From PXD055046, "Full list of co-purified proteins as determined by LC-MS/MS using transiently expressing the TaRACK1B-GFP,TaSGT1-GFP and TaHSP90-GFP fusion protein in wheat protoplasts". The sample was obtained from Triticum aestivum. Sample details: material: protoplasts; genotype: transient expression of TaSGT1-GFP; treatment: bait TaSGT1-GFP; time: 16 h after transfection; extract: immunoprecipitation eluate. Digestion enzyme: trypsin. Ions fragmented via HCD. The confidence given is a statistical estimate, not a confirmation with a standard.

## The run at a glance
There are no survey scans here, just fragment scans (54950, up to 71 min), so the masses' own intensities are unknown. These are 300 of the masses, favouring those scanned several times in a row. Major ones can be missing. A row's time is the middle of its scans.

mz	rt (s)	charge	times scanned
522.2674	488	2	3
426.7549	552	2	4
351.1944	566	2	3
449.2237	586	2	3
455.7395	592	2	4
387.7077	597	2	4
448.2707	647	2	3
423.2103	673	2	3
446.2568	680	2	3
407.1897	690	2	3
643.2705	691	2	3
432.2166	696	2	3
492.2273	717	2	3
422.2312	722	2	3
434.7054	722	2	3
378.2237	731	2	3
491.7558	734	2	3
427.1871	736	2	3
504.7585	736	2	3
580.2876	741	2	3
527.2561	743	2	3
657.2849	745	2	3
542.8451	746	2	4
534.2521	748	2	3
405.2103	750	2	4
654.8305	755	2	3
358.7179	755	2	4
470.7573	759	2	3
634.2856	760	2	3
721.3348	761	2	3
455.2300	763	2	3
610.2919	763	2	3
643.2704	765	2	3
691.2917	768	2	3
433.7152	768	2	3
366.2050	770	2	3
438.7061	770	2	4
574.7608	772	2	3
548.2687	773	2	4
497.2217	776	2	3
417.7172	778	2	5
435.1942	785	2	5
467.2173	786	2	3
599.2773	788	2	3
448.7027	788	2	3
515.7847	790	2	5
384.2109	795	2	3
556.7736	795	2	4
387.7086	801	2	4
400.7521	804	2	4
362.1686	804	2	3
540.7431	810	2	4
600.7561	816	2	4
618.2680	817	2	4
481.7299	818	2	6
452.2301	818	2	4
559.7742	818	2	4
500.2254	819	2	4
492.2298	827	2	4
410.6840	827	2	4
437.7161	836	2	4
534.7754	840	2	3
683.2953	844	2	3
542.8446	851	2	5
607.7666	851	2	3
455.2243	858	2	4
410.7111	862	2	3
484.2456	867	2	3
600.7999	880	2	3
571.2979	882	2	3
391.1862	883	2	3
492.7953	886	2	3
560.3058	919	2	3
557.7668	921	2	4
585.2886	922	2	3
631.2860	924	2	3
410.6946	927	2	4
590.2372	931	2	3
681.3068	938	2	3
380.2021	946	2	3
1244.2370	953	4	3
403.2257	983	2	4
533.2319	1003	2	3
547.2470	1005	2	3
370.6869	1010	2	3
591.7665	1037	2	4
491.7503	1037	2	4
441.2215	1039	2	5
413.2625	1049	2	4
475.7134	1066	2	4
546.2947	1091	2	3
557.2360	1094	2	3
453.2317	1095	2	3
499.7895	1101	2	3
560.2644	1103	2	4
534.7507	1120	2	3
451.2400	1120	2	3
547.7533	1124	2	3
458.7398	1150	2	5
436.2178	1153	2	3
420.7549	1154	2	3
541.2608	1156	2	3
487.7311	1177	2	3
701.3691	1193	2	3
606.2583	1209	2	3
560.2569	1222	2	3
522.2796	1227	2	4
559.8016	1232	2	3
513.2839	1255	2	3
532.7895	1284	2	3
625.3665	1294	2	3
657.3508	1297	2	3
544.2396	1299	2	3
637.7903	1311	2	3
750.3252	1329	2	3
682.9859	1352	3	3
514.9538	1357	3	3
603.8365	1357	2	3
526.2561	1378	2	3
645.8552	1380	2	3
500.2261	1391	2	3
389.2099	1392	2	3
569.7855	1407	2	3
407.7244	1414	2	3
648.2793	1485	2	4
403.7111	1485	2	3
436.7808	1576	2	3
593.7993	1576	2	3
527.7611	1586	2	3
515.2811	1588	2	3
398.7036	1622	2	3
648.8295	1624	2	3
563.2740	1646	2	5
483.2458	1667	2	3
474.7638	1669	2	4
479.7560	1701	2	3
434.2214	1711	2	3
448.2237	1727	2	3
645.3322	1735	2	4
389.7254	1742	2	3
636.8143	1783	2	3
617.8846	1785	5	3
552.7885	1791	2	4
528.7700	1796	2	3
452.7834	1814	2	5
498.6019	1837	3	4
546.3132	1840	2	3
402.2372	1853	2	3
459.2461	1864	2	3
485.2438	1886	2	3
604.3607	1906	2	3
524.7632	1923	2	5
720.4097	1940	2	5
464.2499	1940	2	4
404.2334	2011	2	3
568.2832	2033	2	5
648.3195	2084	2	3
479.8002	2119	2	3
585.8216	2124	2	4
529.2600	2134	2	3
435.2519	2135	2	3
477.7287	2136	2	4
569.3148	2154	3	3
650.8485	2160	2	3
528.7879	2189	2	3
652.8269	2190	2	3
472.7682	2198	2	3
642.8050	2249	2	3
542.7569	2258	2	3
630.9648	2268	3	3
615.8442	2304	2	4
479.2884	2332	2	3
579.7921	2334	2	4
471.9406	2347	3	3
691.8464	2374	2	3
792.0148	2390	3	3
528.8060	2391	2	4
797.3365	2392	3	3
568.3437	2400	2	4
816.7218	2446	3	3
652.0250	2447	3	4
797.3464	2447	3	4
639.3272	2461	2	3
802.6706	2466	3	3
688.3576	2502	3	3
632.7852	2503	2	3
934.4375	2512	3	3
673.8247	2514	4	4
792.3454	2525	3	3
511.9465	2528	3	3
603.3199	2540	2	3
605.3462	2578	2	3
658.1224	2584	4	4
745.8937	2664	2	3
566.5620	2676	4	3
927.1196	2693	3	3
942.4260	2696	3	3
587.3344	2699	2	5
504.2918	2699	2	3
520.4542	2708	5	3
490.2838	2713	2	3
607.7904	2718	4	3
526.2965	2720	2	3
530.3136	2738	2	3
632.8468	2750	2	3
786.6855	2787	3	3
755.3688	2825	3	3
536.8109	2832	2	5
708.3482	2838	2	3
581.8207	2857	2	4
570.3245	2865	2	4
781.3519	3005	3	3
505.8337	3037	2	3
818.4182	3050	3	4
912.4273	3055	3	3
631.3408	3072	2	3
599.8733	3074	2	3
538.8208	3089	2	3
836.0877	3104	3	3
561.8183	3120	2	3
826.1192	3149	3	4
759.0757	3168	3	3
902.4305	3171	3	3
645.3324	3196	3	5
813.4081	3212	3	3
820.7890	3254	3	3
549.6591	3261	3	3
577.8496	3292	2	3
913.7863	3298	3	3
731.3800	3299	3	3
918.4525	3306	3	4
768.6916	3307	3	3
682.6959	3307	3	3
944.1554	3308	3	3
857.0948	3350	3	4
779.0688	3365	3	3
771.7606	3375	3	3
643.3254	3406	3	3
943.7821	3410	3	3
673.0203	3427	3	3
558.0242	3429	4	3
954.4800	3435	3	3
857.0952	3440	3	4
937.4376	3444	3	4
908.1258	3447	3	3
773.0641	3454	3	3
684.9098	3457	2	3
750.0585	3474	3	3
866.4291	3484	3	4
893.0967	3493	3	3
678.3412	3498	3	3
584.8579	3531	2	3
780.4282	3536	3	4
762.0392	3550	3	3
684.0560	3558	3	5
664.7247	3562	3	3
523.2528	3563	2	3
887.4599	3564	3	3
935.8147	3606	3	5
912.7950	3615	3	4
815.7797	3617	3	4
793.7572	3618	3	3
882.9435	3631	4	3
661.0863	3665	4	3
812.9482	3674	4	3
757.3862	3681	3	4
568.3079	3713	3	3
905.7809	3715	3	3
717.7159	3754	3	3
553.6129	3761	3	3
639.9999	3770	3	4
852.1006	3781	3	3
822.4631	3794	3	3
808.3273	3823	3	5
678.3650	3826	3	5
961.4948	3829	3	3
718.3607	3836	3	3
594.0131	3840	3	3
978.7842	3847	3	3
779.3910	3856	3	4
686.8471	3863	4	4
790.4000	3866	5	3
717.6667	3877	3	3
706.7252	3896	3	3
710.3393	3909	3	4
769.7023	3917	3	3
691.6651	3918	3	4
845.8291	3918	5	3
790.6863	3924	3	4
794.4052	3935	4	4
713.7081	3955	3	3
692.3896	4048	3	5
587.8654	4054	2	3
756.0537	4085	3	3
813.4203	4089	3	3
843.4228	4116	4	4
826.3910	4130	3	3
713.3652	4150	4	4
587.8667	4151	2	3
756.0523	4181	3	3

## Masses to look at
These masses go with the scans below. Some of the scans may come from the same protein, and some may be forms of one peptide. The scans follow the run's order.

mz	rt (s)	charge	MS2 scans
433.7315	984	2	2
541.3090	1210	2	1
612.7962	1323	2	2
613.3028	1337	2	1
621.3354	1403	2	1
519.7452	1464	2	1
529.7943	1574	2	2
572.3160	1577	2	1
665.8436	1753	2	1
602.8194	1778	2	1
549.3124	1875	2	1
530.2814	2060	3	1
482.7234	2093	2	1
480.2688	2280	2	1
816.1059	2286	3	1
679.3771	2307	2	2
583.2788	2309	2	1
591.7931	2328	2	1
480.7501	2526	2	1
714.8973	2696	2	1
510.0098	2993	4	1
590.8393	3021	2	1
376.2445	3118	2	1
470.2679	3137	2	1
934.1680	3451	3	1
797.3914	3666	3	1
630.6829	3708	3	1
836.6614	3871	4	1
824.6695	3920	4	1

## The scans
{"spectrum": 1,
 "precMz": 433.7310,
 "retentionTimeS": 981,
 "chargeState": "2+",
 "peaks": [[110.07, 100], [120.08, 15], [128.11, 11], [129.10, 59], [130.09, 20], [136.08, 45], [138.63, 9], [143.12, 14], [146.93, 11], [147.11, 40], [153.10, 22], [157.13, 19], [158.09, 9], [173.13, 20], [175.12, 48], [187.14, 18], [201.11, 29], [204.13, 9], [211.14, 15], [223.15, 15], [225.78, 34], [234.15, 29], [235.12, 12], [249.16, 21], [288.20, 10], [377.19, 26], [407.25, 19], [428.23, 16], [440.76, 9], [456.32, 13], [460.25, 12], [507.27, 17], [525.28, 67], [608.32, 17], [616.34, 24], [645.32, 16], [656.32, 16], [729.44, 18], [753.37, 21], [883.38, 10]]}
Interpretation: LPMPHGSK
Confidence: 99%
Close rivals: n/a
Source protein: Peroxidase (LOC123190266, A0A3B5XWG5)
Fragment annotation: 110.07 [immonium H], 129.10 [y1-H2O], 130.09 [y1-NH3], 147.11 [y1], 211.14 [b2], 234.15 [y2], 377.19 [y7++], 428.23 [y4], 507.27 [y5-H2O], 525.28 [y5], 656.32 [y6], 753.37 [y7]

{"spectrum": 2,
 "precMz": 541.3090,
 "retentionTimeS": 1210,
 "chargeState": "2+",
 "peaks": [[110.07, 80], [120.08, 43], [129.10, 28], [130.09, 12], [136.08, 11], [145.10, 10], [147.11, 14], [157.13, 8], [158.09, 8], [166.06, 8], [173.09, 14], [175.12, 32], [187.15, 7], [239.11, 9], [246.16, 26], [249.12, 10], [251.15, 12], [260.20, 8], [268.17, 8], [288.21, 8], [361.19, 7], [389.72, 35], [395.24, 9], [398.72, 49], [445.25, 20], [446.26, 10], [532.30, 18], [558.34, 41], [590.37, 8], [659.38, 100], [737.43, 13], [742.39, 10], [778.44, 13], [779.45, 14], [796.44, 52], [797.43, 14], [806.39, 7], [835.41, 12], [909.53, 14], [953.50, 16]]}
Interpretation: ATLHTLQAAR
Confidence: 99%
Close rivals: n/a
Source protein: Divinyl chlorophyllide a 8-vinyl-reductase, chloroplastic (LOC123129079, A0A3B6NX72)
Fragment annotation: 110.07 [immonium H], 145.10 [a2], 158.09 [y1-NH3], 173.09 [b2], 175.12 [y1], 239.11 [HT internal], 246.16 [y2], 251.15 [LH internal], 268.17 [b3-H2O], 389.72 [y7-H2O++], 398.72 [y7++], 445.25 [y4], 446.26 [y8-H2O++], 532.30 [precursor-H2O++], 558.34 [y5], 659.38 [y6], 778.44 [y7-H2O], 796.44 [y7], 909.53 [y8]

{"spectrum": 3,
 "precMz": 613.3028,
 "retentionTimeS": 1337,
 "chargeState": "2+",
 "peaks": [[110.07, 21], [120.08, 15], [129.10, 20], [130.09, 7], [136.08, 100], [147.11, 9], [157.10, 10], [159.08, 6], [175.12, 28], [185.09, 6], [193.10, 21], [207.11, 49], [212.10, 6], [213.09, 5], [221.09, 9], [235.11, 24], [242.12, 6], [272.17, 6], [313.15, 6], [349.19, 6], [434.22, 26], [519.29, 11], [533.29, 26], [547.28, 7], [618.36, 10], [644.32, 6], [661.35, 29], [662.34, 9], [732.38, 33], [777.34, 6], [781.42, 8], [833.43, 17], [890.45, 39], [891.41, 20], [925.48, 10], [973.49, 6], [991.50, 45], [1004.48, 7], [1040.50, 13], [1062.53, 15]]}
Interpretation: SPDGSYVAVSSR with an M+1 precursor
Confidence: 90%
Close rivals: n/a
Source protein: Photosynthesis system II assembly factor Ycf48/Hcf136-like domain-containing protein (CFC21_100818, A0A9R1M1R0)
Fragment annotation: 136.08 [immonium Y], 157.10 [a2], 175.12 [y1], 185.09 [b2], 349.19 [y3], 519.29 [y5], 618.36 [y6], 777.34 [b8], 781.42 [y7], 925.48 [y9], 1040.50 [y10]

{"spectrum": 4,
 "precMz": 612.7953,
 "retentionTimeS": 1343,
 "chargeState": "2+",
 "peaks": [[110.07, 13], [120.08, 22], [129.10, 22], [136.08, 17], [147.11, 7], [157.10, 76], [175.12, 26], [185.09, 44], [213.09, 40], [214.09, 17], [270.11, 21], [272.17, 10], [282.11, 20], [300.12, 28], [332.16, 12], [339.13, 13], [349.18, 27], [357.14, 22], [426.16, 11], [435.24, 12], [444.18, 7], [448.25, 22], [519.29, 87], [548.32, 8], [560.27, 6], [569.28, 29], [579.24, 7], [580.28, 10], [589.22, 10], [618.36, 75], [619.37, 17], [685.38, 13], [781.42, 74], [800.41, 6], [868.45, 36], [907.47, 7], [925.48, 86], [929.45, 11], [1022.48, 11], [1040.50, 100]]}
Interpretation: SPDGSYVAVSSR
Confidence: 99%
Close rivals: n/a
Source protein: Photosynthesis system II assembly factor Ycf48/Hcf136-like domain-containing protein (CFC21_100818, A0A9R1M1R0)
Fragment annotation: 136.08 [immonium Y], 157.10 [a2], 175.12 [y1], 185.09 [b2], 213.09 [PD internal], 270.11 [PDG internal], 282.11 [b3-H2O], 300.12 [b3], 332.16 [y3-NH3], 339.13 [b4-H2O], 349.18 [y3], 357.14 [b4], 426.16 [b5-H2O], 444.18 [b5], 448.25 [y4], 519.29 [y5], 560.27 [y11-H2O++], 569.28 [y11++], 589.22 [b6-H2O], 618.36 [y6], 781.42 [y7], 868.45 [y8], 907.47 [y9-H2O], 925.48 [y9], 1022.48 [y10-H2O], 1040.50 [y10]
Likely interfering peptide: FM[Oxidation]EDHIYPR (2+, m/z 612.28): 272.17 [y2], 435.24 [y3], 548.32 [y4], 685.38 [y5], 800.41 [y6], 929.45 [y7]

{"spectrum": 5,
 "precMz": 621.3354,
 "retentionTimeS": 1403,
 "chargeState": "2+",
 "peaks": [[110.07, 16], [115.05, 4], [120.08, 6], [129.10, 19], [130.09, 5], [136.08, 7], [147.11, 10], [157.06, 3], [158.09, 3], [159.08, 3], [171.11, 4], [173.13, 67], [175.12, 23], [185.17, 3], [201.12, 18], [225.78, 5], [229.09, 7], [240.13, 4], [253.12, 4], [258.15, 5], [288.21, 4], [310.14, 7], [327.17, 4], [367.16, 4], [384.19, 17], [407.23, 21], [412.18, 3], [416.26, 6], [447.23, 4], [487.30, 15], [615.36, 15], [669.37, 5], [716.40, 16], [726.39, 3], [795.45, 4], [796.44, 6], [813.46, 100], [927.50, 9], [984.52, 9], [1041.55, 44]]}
Interpretation: SLGGNPTQAQLR
Confidence: 99%
Close rivals: n/a
Source protein: Calmodulin (CaM13-7A, A0A3B6RKI0)
Fragment annotation: 115.05 [GG internal], 158.09 [y1-NH3], 171.11 [LG internal], 173.13 [a2], 175.12 [y1], 201.12 [b2], 229.09 [GGN internal], 240.13 [b3-H2O], 258.15 [b3], 288.21 [y2], 327.17 [PTQ internal], 407.23 [y7++], 412.18 [b5-NH3], 416.26 [y3], 487.30 [y4], 615.36 [y5], 716.40 [y6], 795.45 [y7-H2O], 796.44 [y7-NH3], 813.46 [y7], 927.50 [y8], 984.52 [y9], 1041.55 [y10]

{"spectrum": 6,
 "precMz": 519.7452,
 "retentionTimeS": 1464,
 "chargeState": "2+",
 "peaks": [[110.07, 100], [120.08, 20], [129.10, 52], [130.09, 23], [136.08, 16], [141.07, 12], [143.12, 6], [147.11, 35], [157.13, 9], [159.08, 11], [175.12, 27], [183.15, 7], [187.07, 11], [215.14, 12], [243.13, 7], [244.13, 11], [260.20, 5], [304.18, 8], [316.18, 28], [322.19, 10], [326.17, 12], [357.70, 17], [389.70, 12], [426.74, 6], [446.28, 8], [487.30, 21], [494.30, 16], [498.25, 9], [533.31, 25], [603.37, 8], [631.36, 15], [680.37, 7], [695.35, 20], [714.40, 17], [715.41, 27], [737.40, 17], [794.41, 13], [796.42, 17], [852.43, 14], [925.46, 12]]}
Interpretation: ADDGFSATVR
Confidence: 99%
Close rivals: n/a
Source protein: Uncharacterized protein (CFC21_057714, A0A9R1KCN5)
Fragment annotation: 120.08 [immonium F], 159.08 [a2], 175.12 [y1], 187.07 [b2], 446.28 [y4], 533.31 [y5], 680.37 [y6], 737.40 [y7], 852.43 [y8]

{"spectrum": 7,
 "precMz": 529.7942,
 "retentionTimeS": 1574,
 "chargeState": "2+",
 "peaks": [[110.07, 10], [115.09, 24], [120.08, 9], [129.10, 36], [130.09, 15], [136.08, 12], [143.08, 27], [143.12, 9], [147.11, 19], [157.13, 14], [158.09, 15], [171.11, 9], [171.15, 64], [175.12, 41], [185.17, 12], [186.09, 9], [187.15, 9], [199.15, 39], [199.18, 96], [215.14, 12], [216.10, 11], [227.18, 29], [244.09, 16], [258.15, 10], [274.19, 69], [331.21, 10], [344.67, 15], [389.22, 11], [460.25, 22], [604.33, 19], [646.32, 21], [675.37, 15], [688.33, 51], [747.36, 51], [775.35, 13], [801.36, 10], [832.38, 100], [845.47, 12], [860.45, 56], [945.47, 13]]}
Interpretation: VVISAEANGAK
Confidence: 90%
Close rivals: n/a
Fragment annotation: 129.10 [y1-H2O], 130.09 [y1-NH3], 147.11 [y1], 171.15 [a2], 199.15 [b2], 258.15 [y3-NH3], 389.22 [y4], 460.25 [y5], 747.36 [y8], 860.45 [y9]

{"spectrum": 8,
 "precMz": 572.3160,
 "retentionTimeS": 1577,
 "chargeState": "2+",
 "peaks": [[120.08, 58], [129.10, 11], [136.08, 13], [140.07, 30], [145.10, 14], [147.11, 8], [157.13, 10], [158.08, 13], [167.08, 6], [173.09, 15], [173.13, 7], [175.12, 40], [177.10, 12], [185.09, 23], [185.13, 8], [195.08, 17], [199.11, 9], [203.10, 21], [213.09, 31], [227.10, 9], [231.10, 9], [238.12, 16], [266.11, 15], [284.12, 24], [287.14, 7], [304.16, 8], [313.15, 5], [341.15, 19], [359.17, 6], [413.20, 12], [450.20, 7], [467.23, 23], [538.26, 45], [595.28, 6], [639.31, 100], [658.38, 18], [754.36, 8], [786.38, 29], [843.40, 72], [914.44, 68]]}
Interpretation: LATAEPSVEVK
Confidence: 90%
Close rivals: n/a
Source protein: Pre-mRNA-splicing factor SYF1 (CFC21_015772, A0A9R1DX07)
Fragment annotation: 129.10 [y1-H2O], 147.11 [y1], 157.13 [a2], 185.13 [b2], 658.38 [y6]

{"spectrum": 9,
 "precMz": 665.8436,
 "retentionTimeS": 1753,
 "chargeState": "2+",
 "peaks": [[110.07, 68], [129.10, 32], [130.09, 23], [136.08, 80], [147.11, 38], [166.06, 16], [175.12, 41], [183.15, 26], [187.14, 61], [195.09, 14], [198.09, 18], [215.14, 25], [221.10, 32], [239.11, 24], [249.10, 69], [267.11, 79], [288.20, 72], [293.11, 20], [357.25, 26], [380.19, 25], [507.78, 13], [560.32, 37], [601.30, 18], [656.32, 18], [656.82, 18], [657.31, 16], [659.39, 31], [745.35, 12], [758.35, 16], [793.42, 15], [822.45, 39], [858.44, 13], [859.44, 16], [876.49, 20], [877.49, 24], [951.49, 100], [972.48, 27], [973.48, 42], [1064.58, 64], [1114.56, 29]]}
Interpretation: EHLGTLYNDIR
Confidence: 99%
Close rivals: n/a
Source protein: PCI domain-containing protein (CFC21_059514, A0A9R1KER4)
Fragment annotation: 110.07 [immonium H], 136.08 [immonium Y], 175.12 [y1], 239.11 [a2], 249.10 [b2-H2O], 267.11 [b2], 288.20 [y2], 380.19 [b3], 793.42 [y6], 951.49 [y8], 1064.58 [y9]
Likely interfering peptide: TLTHYELNPIK (2+, m/z 664.86): 147.11 [y1], 215.14 [b2], 357.25 [y3], 745.35 [b6], 858.44 [b7], 876.49 [y7], 972.48 [b8]

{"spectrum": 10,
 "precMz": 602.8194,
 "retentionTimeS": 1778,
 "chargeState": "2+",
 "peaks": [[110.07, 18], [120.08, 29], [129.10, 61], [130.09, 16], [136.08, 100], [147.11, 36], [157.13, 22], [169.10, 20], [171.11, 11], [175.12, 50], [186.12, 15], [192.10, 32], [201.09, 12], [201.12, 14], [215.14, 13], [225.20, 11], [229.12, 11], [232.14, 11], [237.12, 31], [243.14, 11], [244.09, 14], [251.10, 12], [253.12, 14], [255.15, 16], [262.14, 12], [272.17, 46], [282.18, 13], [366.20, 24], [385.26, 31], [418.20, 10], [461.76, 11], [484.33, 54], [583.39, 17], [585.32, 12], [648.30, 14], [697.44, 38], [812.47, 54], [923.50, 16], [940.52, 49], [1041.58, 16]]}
Interpretation: YTQDNVVLPR
Confidence: 99%
Close rivals: n/a
Source protein: Riboflavin synthase (CFC21_064701, A0A9R1KKH3)
Fragment annotation: 136.08 [immonium Y], 175.12 [y1], 237.12 [a2], 255.15 [y2-NH3], 272.17 [y2], 385.26 [y3], 461.76 [y8-H2O++], 484.33 [y4], 583.39 [y5], 697.44 [y6], 812.47 [y7], 923.50 [y8-NH3], 940.52 [y8], 1041.58 [y9]

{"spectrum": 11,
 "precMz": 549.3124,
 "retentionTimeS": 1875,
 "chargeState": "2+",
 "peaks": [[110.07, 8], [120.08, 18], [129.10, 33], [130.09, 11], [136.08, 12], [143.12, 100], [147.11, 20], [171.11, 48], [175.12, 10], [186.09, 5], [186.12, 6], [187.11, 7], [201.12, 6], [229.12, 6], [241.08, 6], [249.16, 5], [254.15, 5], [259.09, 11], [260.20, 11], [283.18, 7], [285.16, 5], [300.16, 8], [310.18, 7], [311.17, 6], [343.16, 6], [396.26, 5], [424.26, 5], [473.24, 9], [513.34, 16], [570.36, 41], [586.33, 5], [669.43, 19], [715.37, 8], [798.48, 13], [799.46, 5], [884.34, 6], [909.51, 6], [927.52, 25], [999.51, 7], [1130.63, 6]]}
Interpretation: AVEEVGPGVLK
Confidence: 99%
Close rivals: n/a
Source protein: RRM domain-containing protein (LOC123086374, A0A3B6HXX6)
Fragment annotation: 129.10 [y1-H2O], 130.09 [y1-NH3], 143.12 [a2], 147.11 [y1], 171.11 [b2], 201.12 [VE-CO internal], 229.12 [VE internal], 241.08 [EE-H2O internal], 254.15 [VGP internal], 259.09 [EE internal], 260.20 [y2], 300.16 [b3], 311.17 [VGPG internal], 513.34 [y5], 570.36 [y6], 669.43 [y7], 798.48 [y8], 909.51 [y9-H2O], 927.52 [y9]

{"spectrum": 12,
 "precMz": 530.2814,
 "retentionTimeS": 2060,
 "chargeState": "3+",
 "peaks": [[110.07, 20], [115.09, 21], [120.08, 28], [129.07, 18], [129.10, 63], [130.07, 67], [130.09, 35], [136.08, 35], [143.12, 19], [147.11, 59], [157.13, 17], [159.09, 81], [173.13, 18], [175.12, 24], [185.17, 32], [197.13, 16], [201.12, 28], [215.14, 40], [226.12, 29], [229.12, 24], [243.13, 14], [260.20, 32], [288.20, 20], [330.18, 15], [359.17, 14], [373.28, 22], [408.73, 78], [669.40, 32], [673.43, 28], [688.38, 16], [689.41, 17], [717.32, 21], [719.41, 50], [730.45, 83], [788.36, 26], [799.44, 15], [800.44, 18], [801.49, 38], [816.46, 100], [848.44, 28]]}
Interpretation: SKDEAWAAGGSGVLLK
Confidence: 90%
Close rivals: n/a
Source protein: Photosynthesis system II assembly factor Ycf48/Hcf136-like domain-containing protein (CFC21_100818, A0A9R1M1R0)
Fragment annotation: 129.10 [y1-H2O], 130.09 [y1-NH3], 147.11 [y1], 159.09 [immonium W], 260.20 [y2], 359.17 [b6++], 373.28 [y3], 673.43 [y7], 717.32 [b6], 730.45 [y8], 788.36 [b7], 801.49 [y9]

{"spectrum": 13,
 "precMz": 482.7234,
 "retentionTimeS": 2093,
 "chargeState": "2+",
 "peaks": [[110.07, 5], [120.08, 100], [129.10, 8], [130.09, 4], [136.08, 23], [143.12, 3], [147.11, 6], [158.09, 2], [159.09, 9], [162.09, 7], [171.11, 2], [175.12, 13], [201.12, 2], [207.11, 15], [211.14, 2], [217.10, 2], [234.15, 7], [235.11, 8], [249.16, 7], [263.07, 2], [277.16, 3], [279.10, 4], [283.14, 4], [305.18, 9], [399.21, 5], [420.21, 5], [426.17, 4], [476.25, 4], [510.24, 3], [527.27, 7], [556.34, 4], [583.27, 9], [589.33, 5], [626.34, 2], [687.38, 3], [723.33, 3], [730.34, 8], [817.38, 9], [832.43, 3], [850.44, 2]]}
Interpretation: FSFYDASK
Confidence: 99%
Close rivals: n/a
Source protein: Glucose-1-phosphate adenylyltransferase (LOC123123446, A0A3B6N0E9)
Fragment annotation: 120.08 [immonium F], 129.10 [y1-H2O], 130.09 [y1-NH3], 136.08 [immonium Y], 147.11 [y1], 207.11 [a2], 217.10 [b2-H2O], 234.15 [y2], 235.11 [b2], 279.10 [YD internal], 305.18 [y3], 420.21 [y4], 583.27 [y5], 730.34 [y6], 817.38 [y7]

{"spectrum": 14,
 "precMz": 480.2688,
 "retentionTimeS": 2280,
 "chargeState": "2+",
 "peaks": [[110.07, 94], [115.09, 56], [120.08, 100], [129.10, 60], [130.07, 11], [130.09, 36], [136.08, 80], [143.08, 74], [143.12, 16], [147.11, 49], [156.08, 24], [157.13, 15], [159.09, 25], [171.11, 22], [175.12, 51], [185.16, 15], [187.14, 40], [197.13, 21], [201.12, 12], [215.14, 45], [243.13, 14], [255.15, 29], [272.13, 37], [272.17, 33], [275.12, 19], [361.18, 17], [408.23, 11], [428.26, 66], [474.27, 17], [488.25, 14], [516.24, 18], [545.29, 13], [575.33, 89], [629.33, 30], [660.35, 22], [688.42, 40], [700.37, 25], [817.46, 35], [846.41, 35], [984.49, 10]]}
Interpretation: AAELFGVPR
Confidence: 98%
Close rivals: n/a
Source protein: Pre-mRNA-splicing factor SYF1 (CFC21_015772, A0A9R1DX07)
Fragment annotation: 115.09 [a2], 120.08 [immonium F], 143.08 [b2], 175.12 [y1], 197.13 [VP internal], 215.14 [EL-CO internal], 243.13 [EL internal], 255.15 [y2-NH3], 272.13 [b3], 272.17 [y2], 428.26 [y4], 575.33 [y5], 688.42 [y6], 817.46 [y7]

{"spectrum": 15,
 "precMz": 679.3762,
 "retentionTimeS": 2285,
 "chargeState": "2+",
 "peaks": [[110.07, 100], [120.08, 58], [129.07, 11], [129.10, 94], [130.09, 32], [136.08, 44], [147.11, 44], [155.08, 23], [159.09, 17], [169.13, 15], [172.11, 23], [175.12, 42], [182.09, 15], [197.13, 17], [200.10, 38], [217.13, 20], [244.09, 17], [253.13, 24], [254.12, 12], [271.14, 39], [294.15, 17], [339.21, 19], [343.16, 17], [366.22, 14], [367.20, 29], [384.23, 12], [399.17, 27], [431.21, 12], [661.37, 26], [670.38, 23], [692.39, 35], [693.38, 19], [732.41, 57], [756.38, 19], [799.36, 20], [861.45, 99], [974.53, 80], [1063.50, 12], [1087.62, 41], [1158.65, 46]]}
Interpretation: QAALLEASLQGTR
Confidence: 99%
Close rivals: n/a
Source protein: Heme-binding protein 2 (CFC21_034597, A0A9R1JLP8)
Fragment annotation: 172.11 [a2], 175.12 [y1], 182.09 [b2-H2O], 200.10 [b2], 253.13 [b3-H2O], 254.12 [b3-NH3], 271.14 [b3], 366.22 [b4-H2O], 367.20 [b4-NH3], 384.23 [b4], 661.37 [y6], 670.38 [precursor-H2O++], 732.41 [y7], 861.45 [y8], 974.53 [y9], 1087.62 [y10], 1158.65 [y11]

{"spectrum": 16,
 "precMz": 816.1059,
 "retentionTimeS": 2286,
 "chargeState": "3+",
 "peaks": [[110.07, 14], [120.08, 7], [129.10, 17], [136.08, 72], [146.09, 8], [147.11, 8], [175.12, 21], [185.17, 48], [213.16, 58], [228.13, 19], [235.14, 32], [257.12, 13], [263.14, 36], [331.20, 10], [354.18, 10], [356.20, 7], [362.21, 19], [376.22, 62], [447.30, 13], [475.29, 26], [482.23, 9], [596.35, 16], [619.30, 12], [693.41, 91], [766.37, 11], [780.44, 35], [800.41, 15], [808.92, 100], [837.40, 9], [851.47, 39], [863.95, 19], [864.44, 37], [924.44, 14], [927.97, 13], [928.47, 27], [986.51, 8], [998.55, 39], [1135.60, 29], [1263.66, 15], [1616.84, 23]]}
Interpretation: LVYVVQQPGAQQHFASPPPQVR
Confidence: 99%
Close rivals: n/a
Source protein: RRM domain-containing protein (LOC123086374, A0A3B6HXX6)
Fragment annotation: 110.07 [immonium H], 120.08 [immonium F], 136.08 [immonium Y], 175.12 [y1], 185.17 [a2], 213.16 [b2], 228.13 [VQ internal], 235.14 [VY-CO internal], 257.12 [QQ internal], 263.14 [VY internal], 354.18 [QQP internal], 356.20 [VQQ internal], 362.21 [VYV internal], 376.22 [b3], 447.30 [a4], 475.29 [b4], 596.35 [y5], 619.30 [PGAQQH internal], 693.41 [y6], 780.44 [y7], 800.41 [y15-NH3++], 808.92 [y15++], 851.47 [y8], 863.95 [y16-H2O++], 864.44 [y16-NH3++], 927.97 [y17-H2O++], 928.47 [y17-NH3++], 986.51 [y18++], 998.55 [y9], 1135.60 [y10], 1263.66 [y11], 1616.84 [y15]

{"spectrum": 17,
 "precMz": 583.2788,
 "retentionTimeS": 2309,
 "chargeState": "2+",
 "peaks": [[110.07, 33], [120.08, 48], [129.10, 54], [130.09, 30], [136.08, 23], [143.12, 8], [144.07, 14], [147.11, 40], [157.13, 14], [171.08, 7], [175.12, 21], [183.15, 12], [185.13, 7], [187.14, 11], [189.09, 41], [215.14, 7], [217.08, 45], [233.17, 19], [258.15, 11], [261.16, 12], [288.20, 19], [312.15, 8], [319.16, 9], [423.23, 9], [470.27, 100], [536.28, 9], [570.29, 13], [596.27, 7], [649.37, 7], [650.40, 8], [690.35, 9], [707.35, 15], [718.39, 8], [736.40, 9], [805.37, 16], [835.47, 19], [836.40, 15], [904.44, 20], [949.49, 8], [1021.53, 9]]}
Interpretation: DTLEHFFEK
Confidence: 99%
Close rivals: n/a
Source protein: Divinyl chlorophyllide a 8-vinyl-reductase, chloroplastic (LOC123129079, A0A3B6NX72)
Fragment annotation: 110.07 [immonium H], 120.08 [immonium F], 129.10 [y1-H2O], 130.09 [y1-NH3], 147.11 [y1], 187.14 [TL-CO internal], 189.09 [a2], 215.14 [TL internal], 217.08 [b2], 258.15 [y2-H2O], 312.15 [b3-H2O], 423.23 [y3], 570.29 [y4], 596.27 [b5], 707.35 [y5], 836.40 [y6], 949.49 [y7]

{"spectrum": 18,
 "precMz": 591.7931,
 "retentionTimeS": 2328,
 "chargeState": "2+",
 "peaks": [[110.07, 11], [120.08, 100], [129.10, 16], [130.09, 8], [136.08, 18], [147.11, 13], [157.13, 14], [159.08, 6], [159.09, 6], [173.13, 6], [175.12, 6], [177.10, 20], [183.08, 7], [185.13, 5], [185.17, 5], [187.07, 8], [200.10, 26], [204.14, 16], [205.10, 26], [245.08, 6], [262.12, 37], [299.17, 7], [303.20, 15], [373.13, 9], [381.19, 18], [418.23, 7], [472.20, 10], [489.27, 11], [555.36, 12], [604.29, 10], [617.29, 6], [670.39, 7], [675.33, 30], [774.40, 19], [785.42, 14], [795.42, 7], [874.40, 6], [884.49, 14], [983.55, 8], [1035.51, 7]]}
Interpretation: FGGFVADADVGK
Confidence: 99%
Close rivals: n/a
Source protein: Heme-binding protein 2 (CFC21_034597, A0A9R1JLP8)
Fragment annotation: 120.08 [immonium F], 129.10 [y1-H2O], 130.09 [y1-NH3], 147.11 [y1], 159.08 [AD-CO internal], 177.10 [a2], 187.07 [AD internal], 204.14 [y2], 205.10 [b2], 262.12 [b3], 303.20 [y3], 373.13 [ADAD internal], 418.23 [y4], 489.27 [y5], 604.29 [y6], 675.33 [y7], 774.40 [y8], 1035.51 [y11]

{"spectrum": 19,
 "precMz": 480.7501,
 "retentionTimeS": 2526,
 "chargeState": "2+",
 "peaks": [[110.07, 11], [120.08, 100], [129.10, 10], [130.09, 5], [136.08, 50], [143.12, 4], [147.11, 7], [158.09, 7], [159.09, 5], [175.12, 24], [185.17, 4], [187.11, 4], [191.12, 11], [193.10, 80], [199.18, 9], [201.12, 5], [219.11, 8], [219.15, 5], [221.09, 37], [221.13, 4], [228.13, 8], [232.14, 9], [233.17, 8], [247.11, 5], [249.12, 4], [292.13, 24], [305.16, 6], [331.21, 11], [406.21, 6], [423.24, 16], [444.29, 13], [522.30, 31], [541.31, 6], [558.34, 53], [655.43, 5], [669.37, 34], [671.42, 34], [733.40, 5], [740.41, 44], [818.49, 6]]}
Interpretation: GYAFVTFR
Confidence: 99%
Close rivals: n/a
Source protein: RRM domain-containing protein (LOC123086374, A0A3B6HXX6)
Fragment annotation: 120.08 [immonium F], 136.08 [immonium Y], 158.09 [y1-NH3], 175.12 [y1], 191.12 [AF-CO internal], 193.10 [a2], 201.12 [VT internal], 219.11 [AF internal], 221.09 [b2], 221.13 [TF-CO internal], 249.12 [TF internal], 292.13 [b3], 305.16 [y2-NH3], 406.21 [y3-NH3], 423.24 [y3], 522.30 [y4], 669.37 [y5], 740.41 [y6]

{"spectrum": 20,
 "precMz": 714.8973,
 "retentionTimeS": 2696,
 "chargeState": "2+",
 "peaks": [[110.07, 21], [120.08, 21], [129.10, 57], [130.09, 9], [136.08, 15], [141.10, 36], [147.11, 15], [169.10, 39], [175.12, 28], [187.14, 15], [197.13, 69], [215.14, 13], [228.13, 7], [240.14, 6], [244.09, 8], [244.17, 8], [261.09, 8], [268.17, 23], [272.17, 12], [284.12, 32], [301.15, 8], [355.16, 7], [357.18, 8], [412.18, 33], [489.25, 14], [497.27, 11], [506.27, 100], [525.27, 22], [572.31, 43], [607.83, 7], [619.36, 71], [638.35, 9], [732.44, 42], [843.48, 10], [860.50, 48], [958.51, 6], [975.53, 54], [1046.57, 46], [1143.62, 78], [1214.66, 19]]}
Interpretation: LTAPADQILPAYR
Confidence: 99%
Close rivals: n/a
Source protein: Peroxidase (LOC123190266, A0A3B5XWG5)
Fragment annotation: 136.08 [immonium Y], 141.10 [AP-CO internal], 169.10 [AP internal], 175.12 [y1], 187.14 [a2], 197.13 [b2-H2O], 215.14 [b2], 240.14 [APA internal], 244.09 [DQ internal], 268.17 [b3-H2O], 284.12 [PAD internal], 355.16 [APAD internal], 357.18 [DQI internal], 412.18 [PADQ internal], 489.25 [y4-NH3], 506.27 [y4], 525.27 [PADQI internal], 572.31 [y10++], 607.83 [y11++], 619.36 [y5], 638.35 [PADQIL internal], 732.44 [y6], 843.48 [y7-NH3], 860.50 [y7], 975.53 [y8], 1046.57 [y9], 1143.62 [y10], 1214.66 [y11]

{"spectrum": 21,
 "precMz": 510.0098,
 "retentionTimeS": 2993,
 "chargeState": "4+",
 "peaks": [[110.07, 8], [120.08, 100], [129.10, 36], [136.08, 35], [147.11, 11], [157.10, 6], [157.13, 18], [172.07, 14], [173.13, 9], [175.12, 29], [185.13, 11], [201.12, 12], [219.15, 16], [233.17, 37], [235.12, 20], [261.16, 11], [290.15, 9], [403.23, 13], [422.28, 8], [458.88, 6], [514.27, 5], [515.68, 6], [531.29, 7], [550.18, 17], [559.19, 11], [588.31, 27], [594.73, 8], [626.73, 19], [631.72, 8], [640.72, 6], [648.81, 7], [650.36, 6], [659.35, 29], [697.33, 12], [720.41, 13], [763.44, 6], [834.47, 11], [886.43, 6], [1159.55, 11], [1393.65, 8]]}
Interpretation: LFVGNIPHSWSFDDFKK
Confidence: 99%
Close rivals: n/a
Source protein: RRM domain-containing protein (LOC123086374, A0A3B6HXX6)
Fragment annotation: 110.07 [immonium H], 120.08 [immonium F], 129.10 [y1-H2O], 147.11 [y1], 233.17 [a2], 261.16 [b2], 422.28 [y3], 514.27 [b5-NH3], 531.29 [b5], 648.81 [y10++], 697.33 [y11++], 886.43 [y7], 1159.55 [y9], 1393.65 [y11]

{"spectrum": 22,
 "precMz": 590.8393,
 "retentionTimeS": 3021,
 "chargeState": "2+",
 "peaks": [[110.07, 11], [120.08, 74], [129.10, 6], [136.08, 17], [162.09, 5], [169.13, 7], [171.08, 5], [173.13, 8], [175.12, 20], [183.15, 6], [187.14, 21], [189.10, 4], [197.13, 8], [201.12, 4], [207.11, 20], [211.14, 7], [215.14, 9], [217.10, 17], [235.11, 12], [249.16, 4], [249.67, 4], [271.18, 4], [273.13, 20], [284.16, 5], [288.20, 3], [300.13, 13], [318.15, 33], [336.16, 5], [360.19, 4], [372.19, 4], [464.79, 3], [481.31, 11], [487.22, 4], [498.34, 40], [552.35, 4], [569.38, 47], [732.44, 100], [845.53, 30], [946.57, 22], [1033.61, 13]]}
Interpretation: FSTLYAPLIR
Confidence: 80%
Close rivals: FSTIYAPLIR (prob. 15%)
Fragment annotation under the best match: 120.08 [immonium F], 136.08 [immonium Y], 175.12 [y1], 183.15 [PL-CO internal], 187.14 [TL-CO internal], 197.13 [TL-H2O internal], 207.11 [a2], 211.14 [PL internal], 215.14 [TL internal], 217.10 [b2-H2O], 235.11 [b2], 271.18 [y2-NH3], 288.20 [y2], 318.15 [b3-H2O], 336.16 [b3], 464.79 [y8-H2O++], 481.31 [y4-NH3], 498.34 [y4], 552.35 [y5-NH3], 569.38 [y5], 732.44 [y6], 845.53 [y7], 946.57 [y8], 1033.61 [y9]

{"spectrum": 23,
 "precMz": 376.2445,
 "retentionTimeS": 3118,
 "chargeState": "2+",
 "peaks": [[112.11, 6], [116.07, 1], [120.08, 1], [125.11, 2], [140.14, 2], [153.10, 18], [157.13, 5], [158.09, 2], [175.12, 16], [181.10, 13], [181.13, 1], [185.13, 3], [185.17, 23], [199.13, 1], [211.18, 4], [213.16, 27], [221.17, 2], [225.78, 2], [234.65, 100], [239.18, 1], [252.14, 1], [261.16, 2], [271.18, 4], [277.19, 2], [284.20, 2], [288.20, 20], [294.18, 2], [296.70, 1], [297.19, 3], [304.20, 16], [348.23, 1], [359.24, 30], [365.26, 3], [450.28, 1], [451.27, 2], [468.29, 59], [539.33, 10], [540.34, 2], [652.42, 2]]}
Interpretation: unknown

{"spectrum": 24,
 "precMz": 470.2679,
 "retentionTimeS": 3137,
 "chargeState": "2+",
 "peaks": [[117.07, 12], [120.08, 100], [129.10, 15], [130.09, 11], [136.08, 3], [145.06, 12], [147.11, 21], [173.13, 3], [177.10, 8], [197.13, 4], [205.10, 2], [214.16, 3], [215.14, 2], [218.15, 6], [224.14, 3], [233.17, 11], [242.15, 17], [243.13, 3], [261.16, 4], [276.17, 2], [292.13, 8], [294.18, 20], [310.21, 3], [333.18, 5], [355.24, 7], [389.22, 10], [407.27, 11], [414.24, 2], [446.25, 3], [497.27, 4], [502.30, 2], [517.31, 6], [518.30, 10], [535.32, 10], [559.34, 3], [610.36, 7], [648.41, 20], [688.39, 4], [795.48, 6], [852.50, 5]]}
Interpretation: SGFLQLFK
Confidence: 99%
Close rivals: n/a
Source protein: Heme-binding protein 2 (CFC21_034597, A0A9R1JLP8)
Fragment annotation: 117.07 [a2], 120.08 [immonium F], 129.10 [y1-H2O], 130.09 [y1-NH3], 145.06 [b2], 147.11 [y1], 177.10 [GF-CO internal], 205.10 [GF internal], 214.16 [LQ-CO internal], 233.17 [FL-CO internal], 242.15 [LQ internal], 261.16 [FL internal], 276.17 [y2-H2O], 292.13 [b3], 294.18 [y2], 355.24 [LQL internal], 389.22 [FLQ internal], 407.27 [y3], 502.30 [FLQL internal], 517.31 [y4-H2O], 518.30 [y4-NH3], 535.32 [y4], 648.41 [y5], 795.48 [y6], 852.50 [y7]

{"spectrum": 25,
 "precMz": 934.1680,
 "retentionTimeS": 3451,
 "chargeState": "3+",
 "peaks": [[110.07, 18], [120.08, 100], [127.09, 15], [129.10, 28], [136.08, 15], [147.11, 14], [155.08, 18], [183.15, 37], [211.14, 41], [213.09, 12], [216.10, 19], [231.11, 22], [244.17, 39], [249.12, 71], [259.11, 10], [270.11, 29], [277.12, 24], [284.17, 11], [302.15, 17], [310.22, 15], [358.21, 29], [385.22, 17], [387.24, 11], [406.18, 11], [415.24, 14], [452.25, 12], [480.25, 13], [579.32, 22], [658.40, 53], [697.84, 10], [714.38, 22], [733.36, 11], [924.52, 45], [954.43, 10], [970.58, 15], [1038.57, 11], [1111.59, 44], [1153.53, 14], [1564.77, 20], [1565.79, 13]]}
Interpretation: GPDPIVPNNIRDEDAGAVAAAVPGFLPK
Confidence: 90%
Close rivals: n/a
Source protein: Peroxidase (LOC123190266, A0A3B5XWG5)
Fragment annotation: 120.08 [immonium F], 127.09 [a2], 129.10 [y1-H2O], 147.11 [y1], 155.08 [b2], 244.17 [y2], 270.11 [b3], 302.15 [PGF internal], 310.22 [PIV internal], 385.22 [IRD internal], 415.24 [PGFL internal], 452.25 [a5], 480.25 [b5], 579.32 [b6], 658.40 [y6], 970.58 [y10], 1111.59 [y22++]

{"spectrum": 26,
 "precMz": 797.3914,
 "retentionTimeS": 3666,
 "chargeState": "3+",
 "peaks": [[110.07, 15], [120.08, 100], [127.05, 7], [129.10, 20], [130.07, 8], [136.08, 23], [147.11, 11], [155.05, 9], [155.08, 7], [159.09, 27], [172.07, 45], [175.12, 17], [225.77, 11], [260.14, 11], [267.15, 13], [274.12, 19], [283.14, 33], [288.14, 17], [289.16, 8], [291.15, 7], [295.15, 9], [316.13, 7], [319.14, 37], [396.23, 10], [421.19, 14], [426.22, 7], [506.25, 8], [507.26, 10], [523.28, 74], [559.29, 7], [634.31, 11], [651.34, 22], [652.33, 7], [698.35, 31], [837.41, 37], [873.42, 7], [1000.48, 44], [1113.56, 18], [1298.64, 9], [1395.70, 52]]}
Interpretation: GNFFLTWEPGQLYWQPHNR
Confidence: 90%
Close rivals: n/a
Source protein: Photosynthesis system II assembly factor Ycf48/Hcf136-like domain-containing protein (CFC21_100818, A0A9R1M1R0)
Fragment annotation: 110.07 [immonium H], 120.08 [immonium F], 136.08 [immonium Y], 155.05 [b2-NH3], 155.08 [PG internal], 159.09 [immonium W], 172.07 [b2], 175.12 [y1], 260.14 [TW-CO internal], 267.15 [FF-CO internal], 283.14 [PGQ internal], 288.14 [TW internal], 289.16 [y2], 291.15 [a3], 295.15 [FF internal], 316.13 [WE internal], 319.14 [b3], 396.23 [PGQL internal], 426.22 [y3], 506.25 [y4-NH3], 523.28 [y4], 559.29 [PGQLY internal], 634.31 [y5-NH3], 651.34 [y5], 698.35 [y11++], 837.41 [y6], 1000.48 [y7], 1113.56 [y8], 1298.64 [y10], 1395.70 [y11]

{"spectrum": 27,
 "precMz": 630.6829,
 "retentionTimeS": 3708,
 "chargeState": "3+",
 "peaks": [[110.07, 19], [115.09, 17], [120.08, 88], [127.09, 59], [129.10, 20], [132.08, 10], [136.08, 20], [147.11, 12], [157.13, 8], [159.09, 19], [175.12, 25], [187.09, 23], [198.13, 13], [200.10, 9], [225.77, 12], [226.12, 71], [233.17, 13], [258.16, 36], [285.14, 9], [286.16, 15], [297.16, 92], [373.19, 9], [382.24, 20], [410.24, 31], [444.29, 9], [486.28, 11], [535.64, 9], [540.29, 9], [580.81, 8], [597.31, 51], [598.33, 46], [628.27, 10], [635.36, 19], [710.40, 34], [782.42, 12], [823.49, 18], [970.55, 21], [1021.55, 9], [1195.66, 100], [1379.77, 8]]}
Interpretation: VWPQAIPQFLIGHLDR
Confidence: 99%
Close rivals: n/a
Source protein: Protoporphyrinogen oxidase (LOC123102202, A0A3B6MJI8)
Fragment annotation: 110.07 [immonium H], 120.08 [immonium F], 159.09 [immonium W], 175.12 [y1], 198.13 [PQ-CO internal], 200.10 [QA internal], 226.12 [PQ internal], 258.16 [a2], 286.16 [b2], 297.16 [PQA internal], 373.19 [PQF internal], 410.24 [PQAI internal], 535.64 [y14+++], 540.29 [y4], 597.31 [y5], 598.33 [y10++], 635.36 [PQAIPQ internal], 710.40 [y6], 823.49 [y7], 970.55 [y8], 1195.66 [y10]

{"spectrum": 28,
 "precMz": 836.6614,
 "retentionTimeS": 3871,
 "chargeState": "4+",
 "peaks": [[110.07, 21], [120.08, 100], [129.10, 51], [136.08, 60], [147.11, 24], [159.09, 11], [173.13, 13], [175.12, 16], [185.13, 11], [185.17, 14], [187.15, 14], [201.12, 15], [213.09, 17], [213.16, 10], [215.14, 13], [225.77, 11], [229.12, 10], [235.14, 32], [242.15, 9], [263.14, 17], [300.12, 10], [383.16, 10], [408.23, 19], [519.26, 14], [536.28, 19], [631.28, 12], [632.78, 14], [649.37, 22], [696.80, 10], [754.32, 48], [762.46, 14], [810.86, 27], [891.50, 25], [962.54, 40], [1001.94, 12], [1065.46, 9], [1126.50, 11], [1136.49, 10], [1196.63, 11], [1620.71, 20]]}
Interpretation: LDGM[Oxidation]HSHAAEAQQDLPDSTFTIAELIQNFK
Confidence: 90%
Close rivals: n/a
Source protein: Peroxidase (LOC123190266, A0A3B5XWG5)
Fragment annotation: 110.07 [immonium H], 120.08 [immonium F], 129.10 [y1-H2O], 147.11 [y1], 185.13 [IA internal], 187.15 [TI-CO internal], 201.12 [a2], 213.09 [PD internal], 215.14 [TI internal], 229.12 [b2], 242.15 [IQ internal], 300.12 [PDS internal], 408.23 [y3], 519.26 [y4-NH3], 536.28 [y4], 632.78 [b12++], 649.37 [y5], 696.80 [b13++], 754.32 [b14++], 762.46 [y6], 810.86 [b15++], 891.50 [y7], 962.54 [y8], 1001.94 [b19-H2O++], 1065.46 [b10], 1126.50 [b21-NH3++], 1136.49 [b11], 1620.71 [b15]

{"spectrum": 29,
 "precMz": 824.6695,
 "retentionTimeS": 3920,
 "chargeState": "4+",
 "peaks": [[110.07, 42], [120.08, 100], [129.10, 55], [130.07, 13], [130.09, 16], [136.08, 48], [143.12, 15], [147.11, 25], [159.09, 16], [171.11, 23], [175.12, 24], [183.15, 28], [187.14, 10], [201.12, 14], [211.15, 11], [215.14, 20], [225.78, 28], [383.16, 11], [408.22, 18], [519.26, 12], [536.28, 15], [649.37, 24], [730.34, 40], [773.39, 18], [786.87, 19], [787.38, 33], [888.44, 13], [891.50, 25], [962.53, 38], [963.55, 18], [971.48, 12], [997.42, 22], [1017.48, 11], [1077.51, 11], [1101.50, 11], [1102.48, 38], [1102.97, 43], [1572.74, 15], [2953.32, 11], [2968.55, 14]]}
Interpretation: LDGVHSHAAEAQQDLPDSTFTIAELIQNFK
Confidence: 90%
Close rivals: n/a
Source protein: a variant or close relative of Peroxidase (LOC123190266, A0A3B5XWG5)
Fragment annotation: 110.07 [immonium H], 120.08 [immonium F], 129.10 [y1-H2O], 130.09 [y1-NH3], 147.11 [y1], 183.15 [LP-CO internal], 187.14 [TI-CO internal], 201.12 [a2], 211.15 [LP internal], 215.14 [TI internal], 408.22 [y3], 519.26 [y4-NH3], 536.28 [y4], 649.37 [y5], 730.34 [b14++], 786.87 [b15++], 787.38 [b15++ M+1], 888.44 [b9], 891.50 [y7], 962.53 [y8], 1017.48 [b10], 1102.48 [b21-NH3++], 1572.74 [b15]

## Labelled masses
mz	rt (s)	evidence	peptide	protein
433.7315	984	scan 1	LPMPHGSK	Peroxidase (A0A3B5XWG5)
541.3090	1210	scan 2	ATLHTLQAAR	Divinyl chlorophyllide a 8-vinyl-reductase, chloroplastic (A0A3B6NX72)
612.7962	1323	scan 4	SPDGSYVAVSSR	Photosynthesis system II assembly factor Ycf48/Hcf136-like domain-containing protein (A0A9R1M1R0)
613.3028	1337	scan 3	SPDGSYVAVSSR with an M+1 precursor	Photosynthesis system II assembly factor Ycf48/Hcf136-like domain-containing protein (A0A9R1M1R0)
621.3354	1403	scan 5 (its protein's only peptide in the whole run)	SLGGNPTQAQLR	CaM13-7A (rests on one peptide)
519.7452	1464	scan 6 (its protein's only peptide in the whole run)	ADDGFSATVR	Uncharacterized protein (A0A9R1KCN5) (rests on one peptide)
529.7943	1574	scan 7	VVISAEANGAK	-
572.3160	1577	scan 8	LATAEPSVEVK	Pre-mRNA-splicing factor SYF1 (A0A9R1DX07)
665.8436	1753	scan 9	EHLGTLYNDIR	PCI domain-containing protein (A0A9R1KER4)
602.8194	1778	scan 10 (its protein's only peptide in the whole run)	YTQDNVVLPR	Riboflavin synthase (A0A9R1KKH3) (rests on one peptide)
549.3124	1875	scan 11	AVEEVGPGVLK	RRM domain-containing protein (A0A3B6HXX6)
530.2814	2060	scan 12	SKDEAWAAGGSGVLLK	Photosynthesis system II assembly factor Ycf48/Hcf136-like domain-containing protein (A0A9R1M1R0)
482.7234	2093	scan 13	FSFYDASK	Glucose-1-phosphate adenylyltransferase (A0A3B6N0E9)
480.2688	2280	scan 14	AAELFGVPR	Pre-mRNA-splicing factor SYF1 (A0A9R1DX07)
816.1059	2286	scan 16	LVYVVQQPGAQQHFASPPPQVR	RRM domain-containing protein (A0A3B6HXX6)
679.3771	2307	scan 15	QAALLEASLQGTR	Heme-binding protein 2 (A0A9R1JLP8)
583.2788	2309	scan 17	DTLEHFFEK	Divinyl chlorophyllide a 8-vinyl-reductase, chloroplastic (A0A3B6NX72)
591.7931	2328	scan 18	FGGFVADADVGK	Heme-binding protein 2 (A0A9R1JLP8)
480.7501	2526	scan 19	GYAFVTFR	RRM domain-containing protein (A0A3B6HXX6)
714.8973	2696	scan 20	LTAPADQILPAYR	Peroxidase (A0A3B5XWG5)
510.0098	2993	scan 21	LFVGNIPHSWSFDDFKK	RRM domain-containing protein (A0A3B6HXX6)
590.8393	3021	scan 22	FSTLYAPLIR (I or L uncertain)	-
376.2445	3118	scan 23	no label	-
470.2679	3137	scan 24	SGFLQLFK	Heme-binding protein 2 (A0A9R1JLP8)
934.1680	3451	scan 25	GPDPIVPNNIRDEDAGAVAAAVPGFLPK	Peroxidase (A0A3B5XWG5)
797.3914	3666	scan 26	GNFFLTWEPGQLYWQPHNR	Photosynthesis system II assembly factor Ycf48/Hcf136-like domain-containing protein (A0A9R1M1R0)
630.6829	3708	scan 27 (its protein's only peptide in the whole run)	VWPQAIPQFLIGHLDR	Protoporphyrinogen oxidase (A0A3B6MJI8) (rests on one peptide)
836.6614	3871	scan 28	LDGM[Oxidation]HSHAAEAQQDLPDSTFTIAELIQNFK	Peroxidase (A0A3B5XWG5)
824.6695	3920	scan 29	LDGVHSHAAEAQQDLPDSTFTIAELIQNFK	a variant or close relative of Peroxidase (A0A3B5XWG5)

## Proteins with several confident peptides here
- Scans 1, 20, 25, 28 and 29: 5 peptides of Peroxidase (LOC123190266, A0A3B5XWG5) or of its close relatives.
- Scans 2 and 17: 2 peptides of Divinyl chlorophyllide a 8-vinyl-reductase, chloroplastic (LOC123129079, A0A3B6NX72). These scans cover residues 173-182 and 381-389 of its 406 residues.
- Scans 3, 4, 12 and 26: 3 peptides of Photosynthesis system II assembly factor Ycf48/Hcf136-like domain-containing protein (CFC21_100818, A0A9R1M1R0). These scans cover residues 270-300 and 357-372 of its 418 residues.
- Scans 8 and 14: 2 peptides of Pre-mRNA-splicing factor SYF1 (CFC21_015772, A0A9R1DX07). These scans cover residues 500-510 and 684-692 of its 933 residues.
- Scans 11, 16, 19 and 21: 4 peptides of RRM domain-containing protein (LOC123086374, A0A3B6HXX6). These scans cover residues 154-161, 194-221 and 444-465 of its 521 residues.
- Scans 15, 18 and 24: 3 peptides of Heme-binding protein 2 (CFC21_034597, A0A9R1JLP8). These scans cover residues 67-74 and 144-168 of its 215 residues.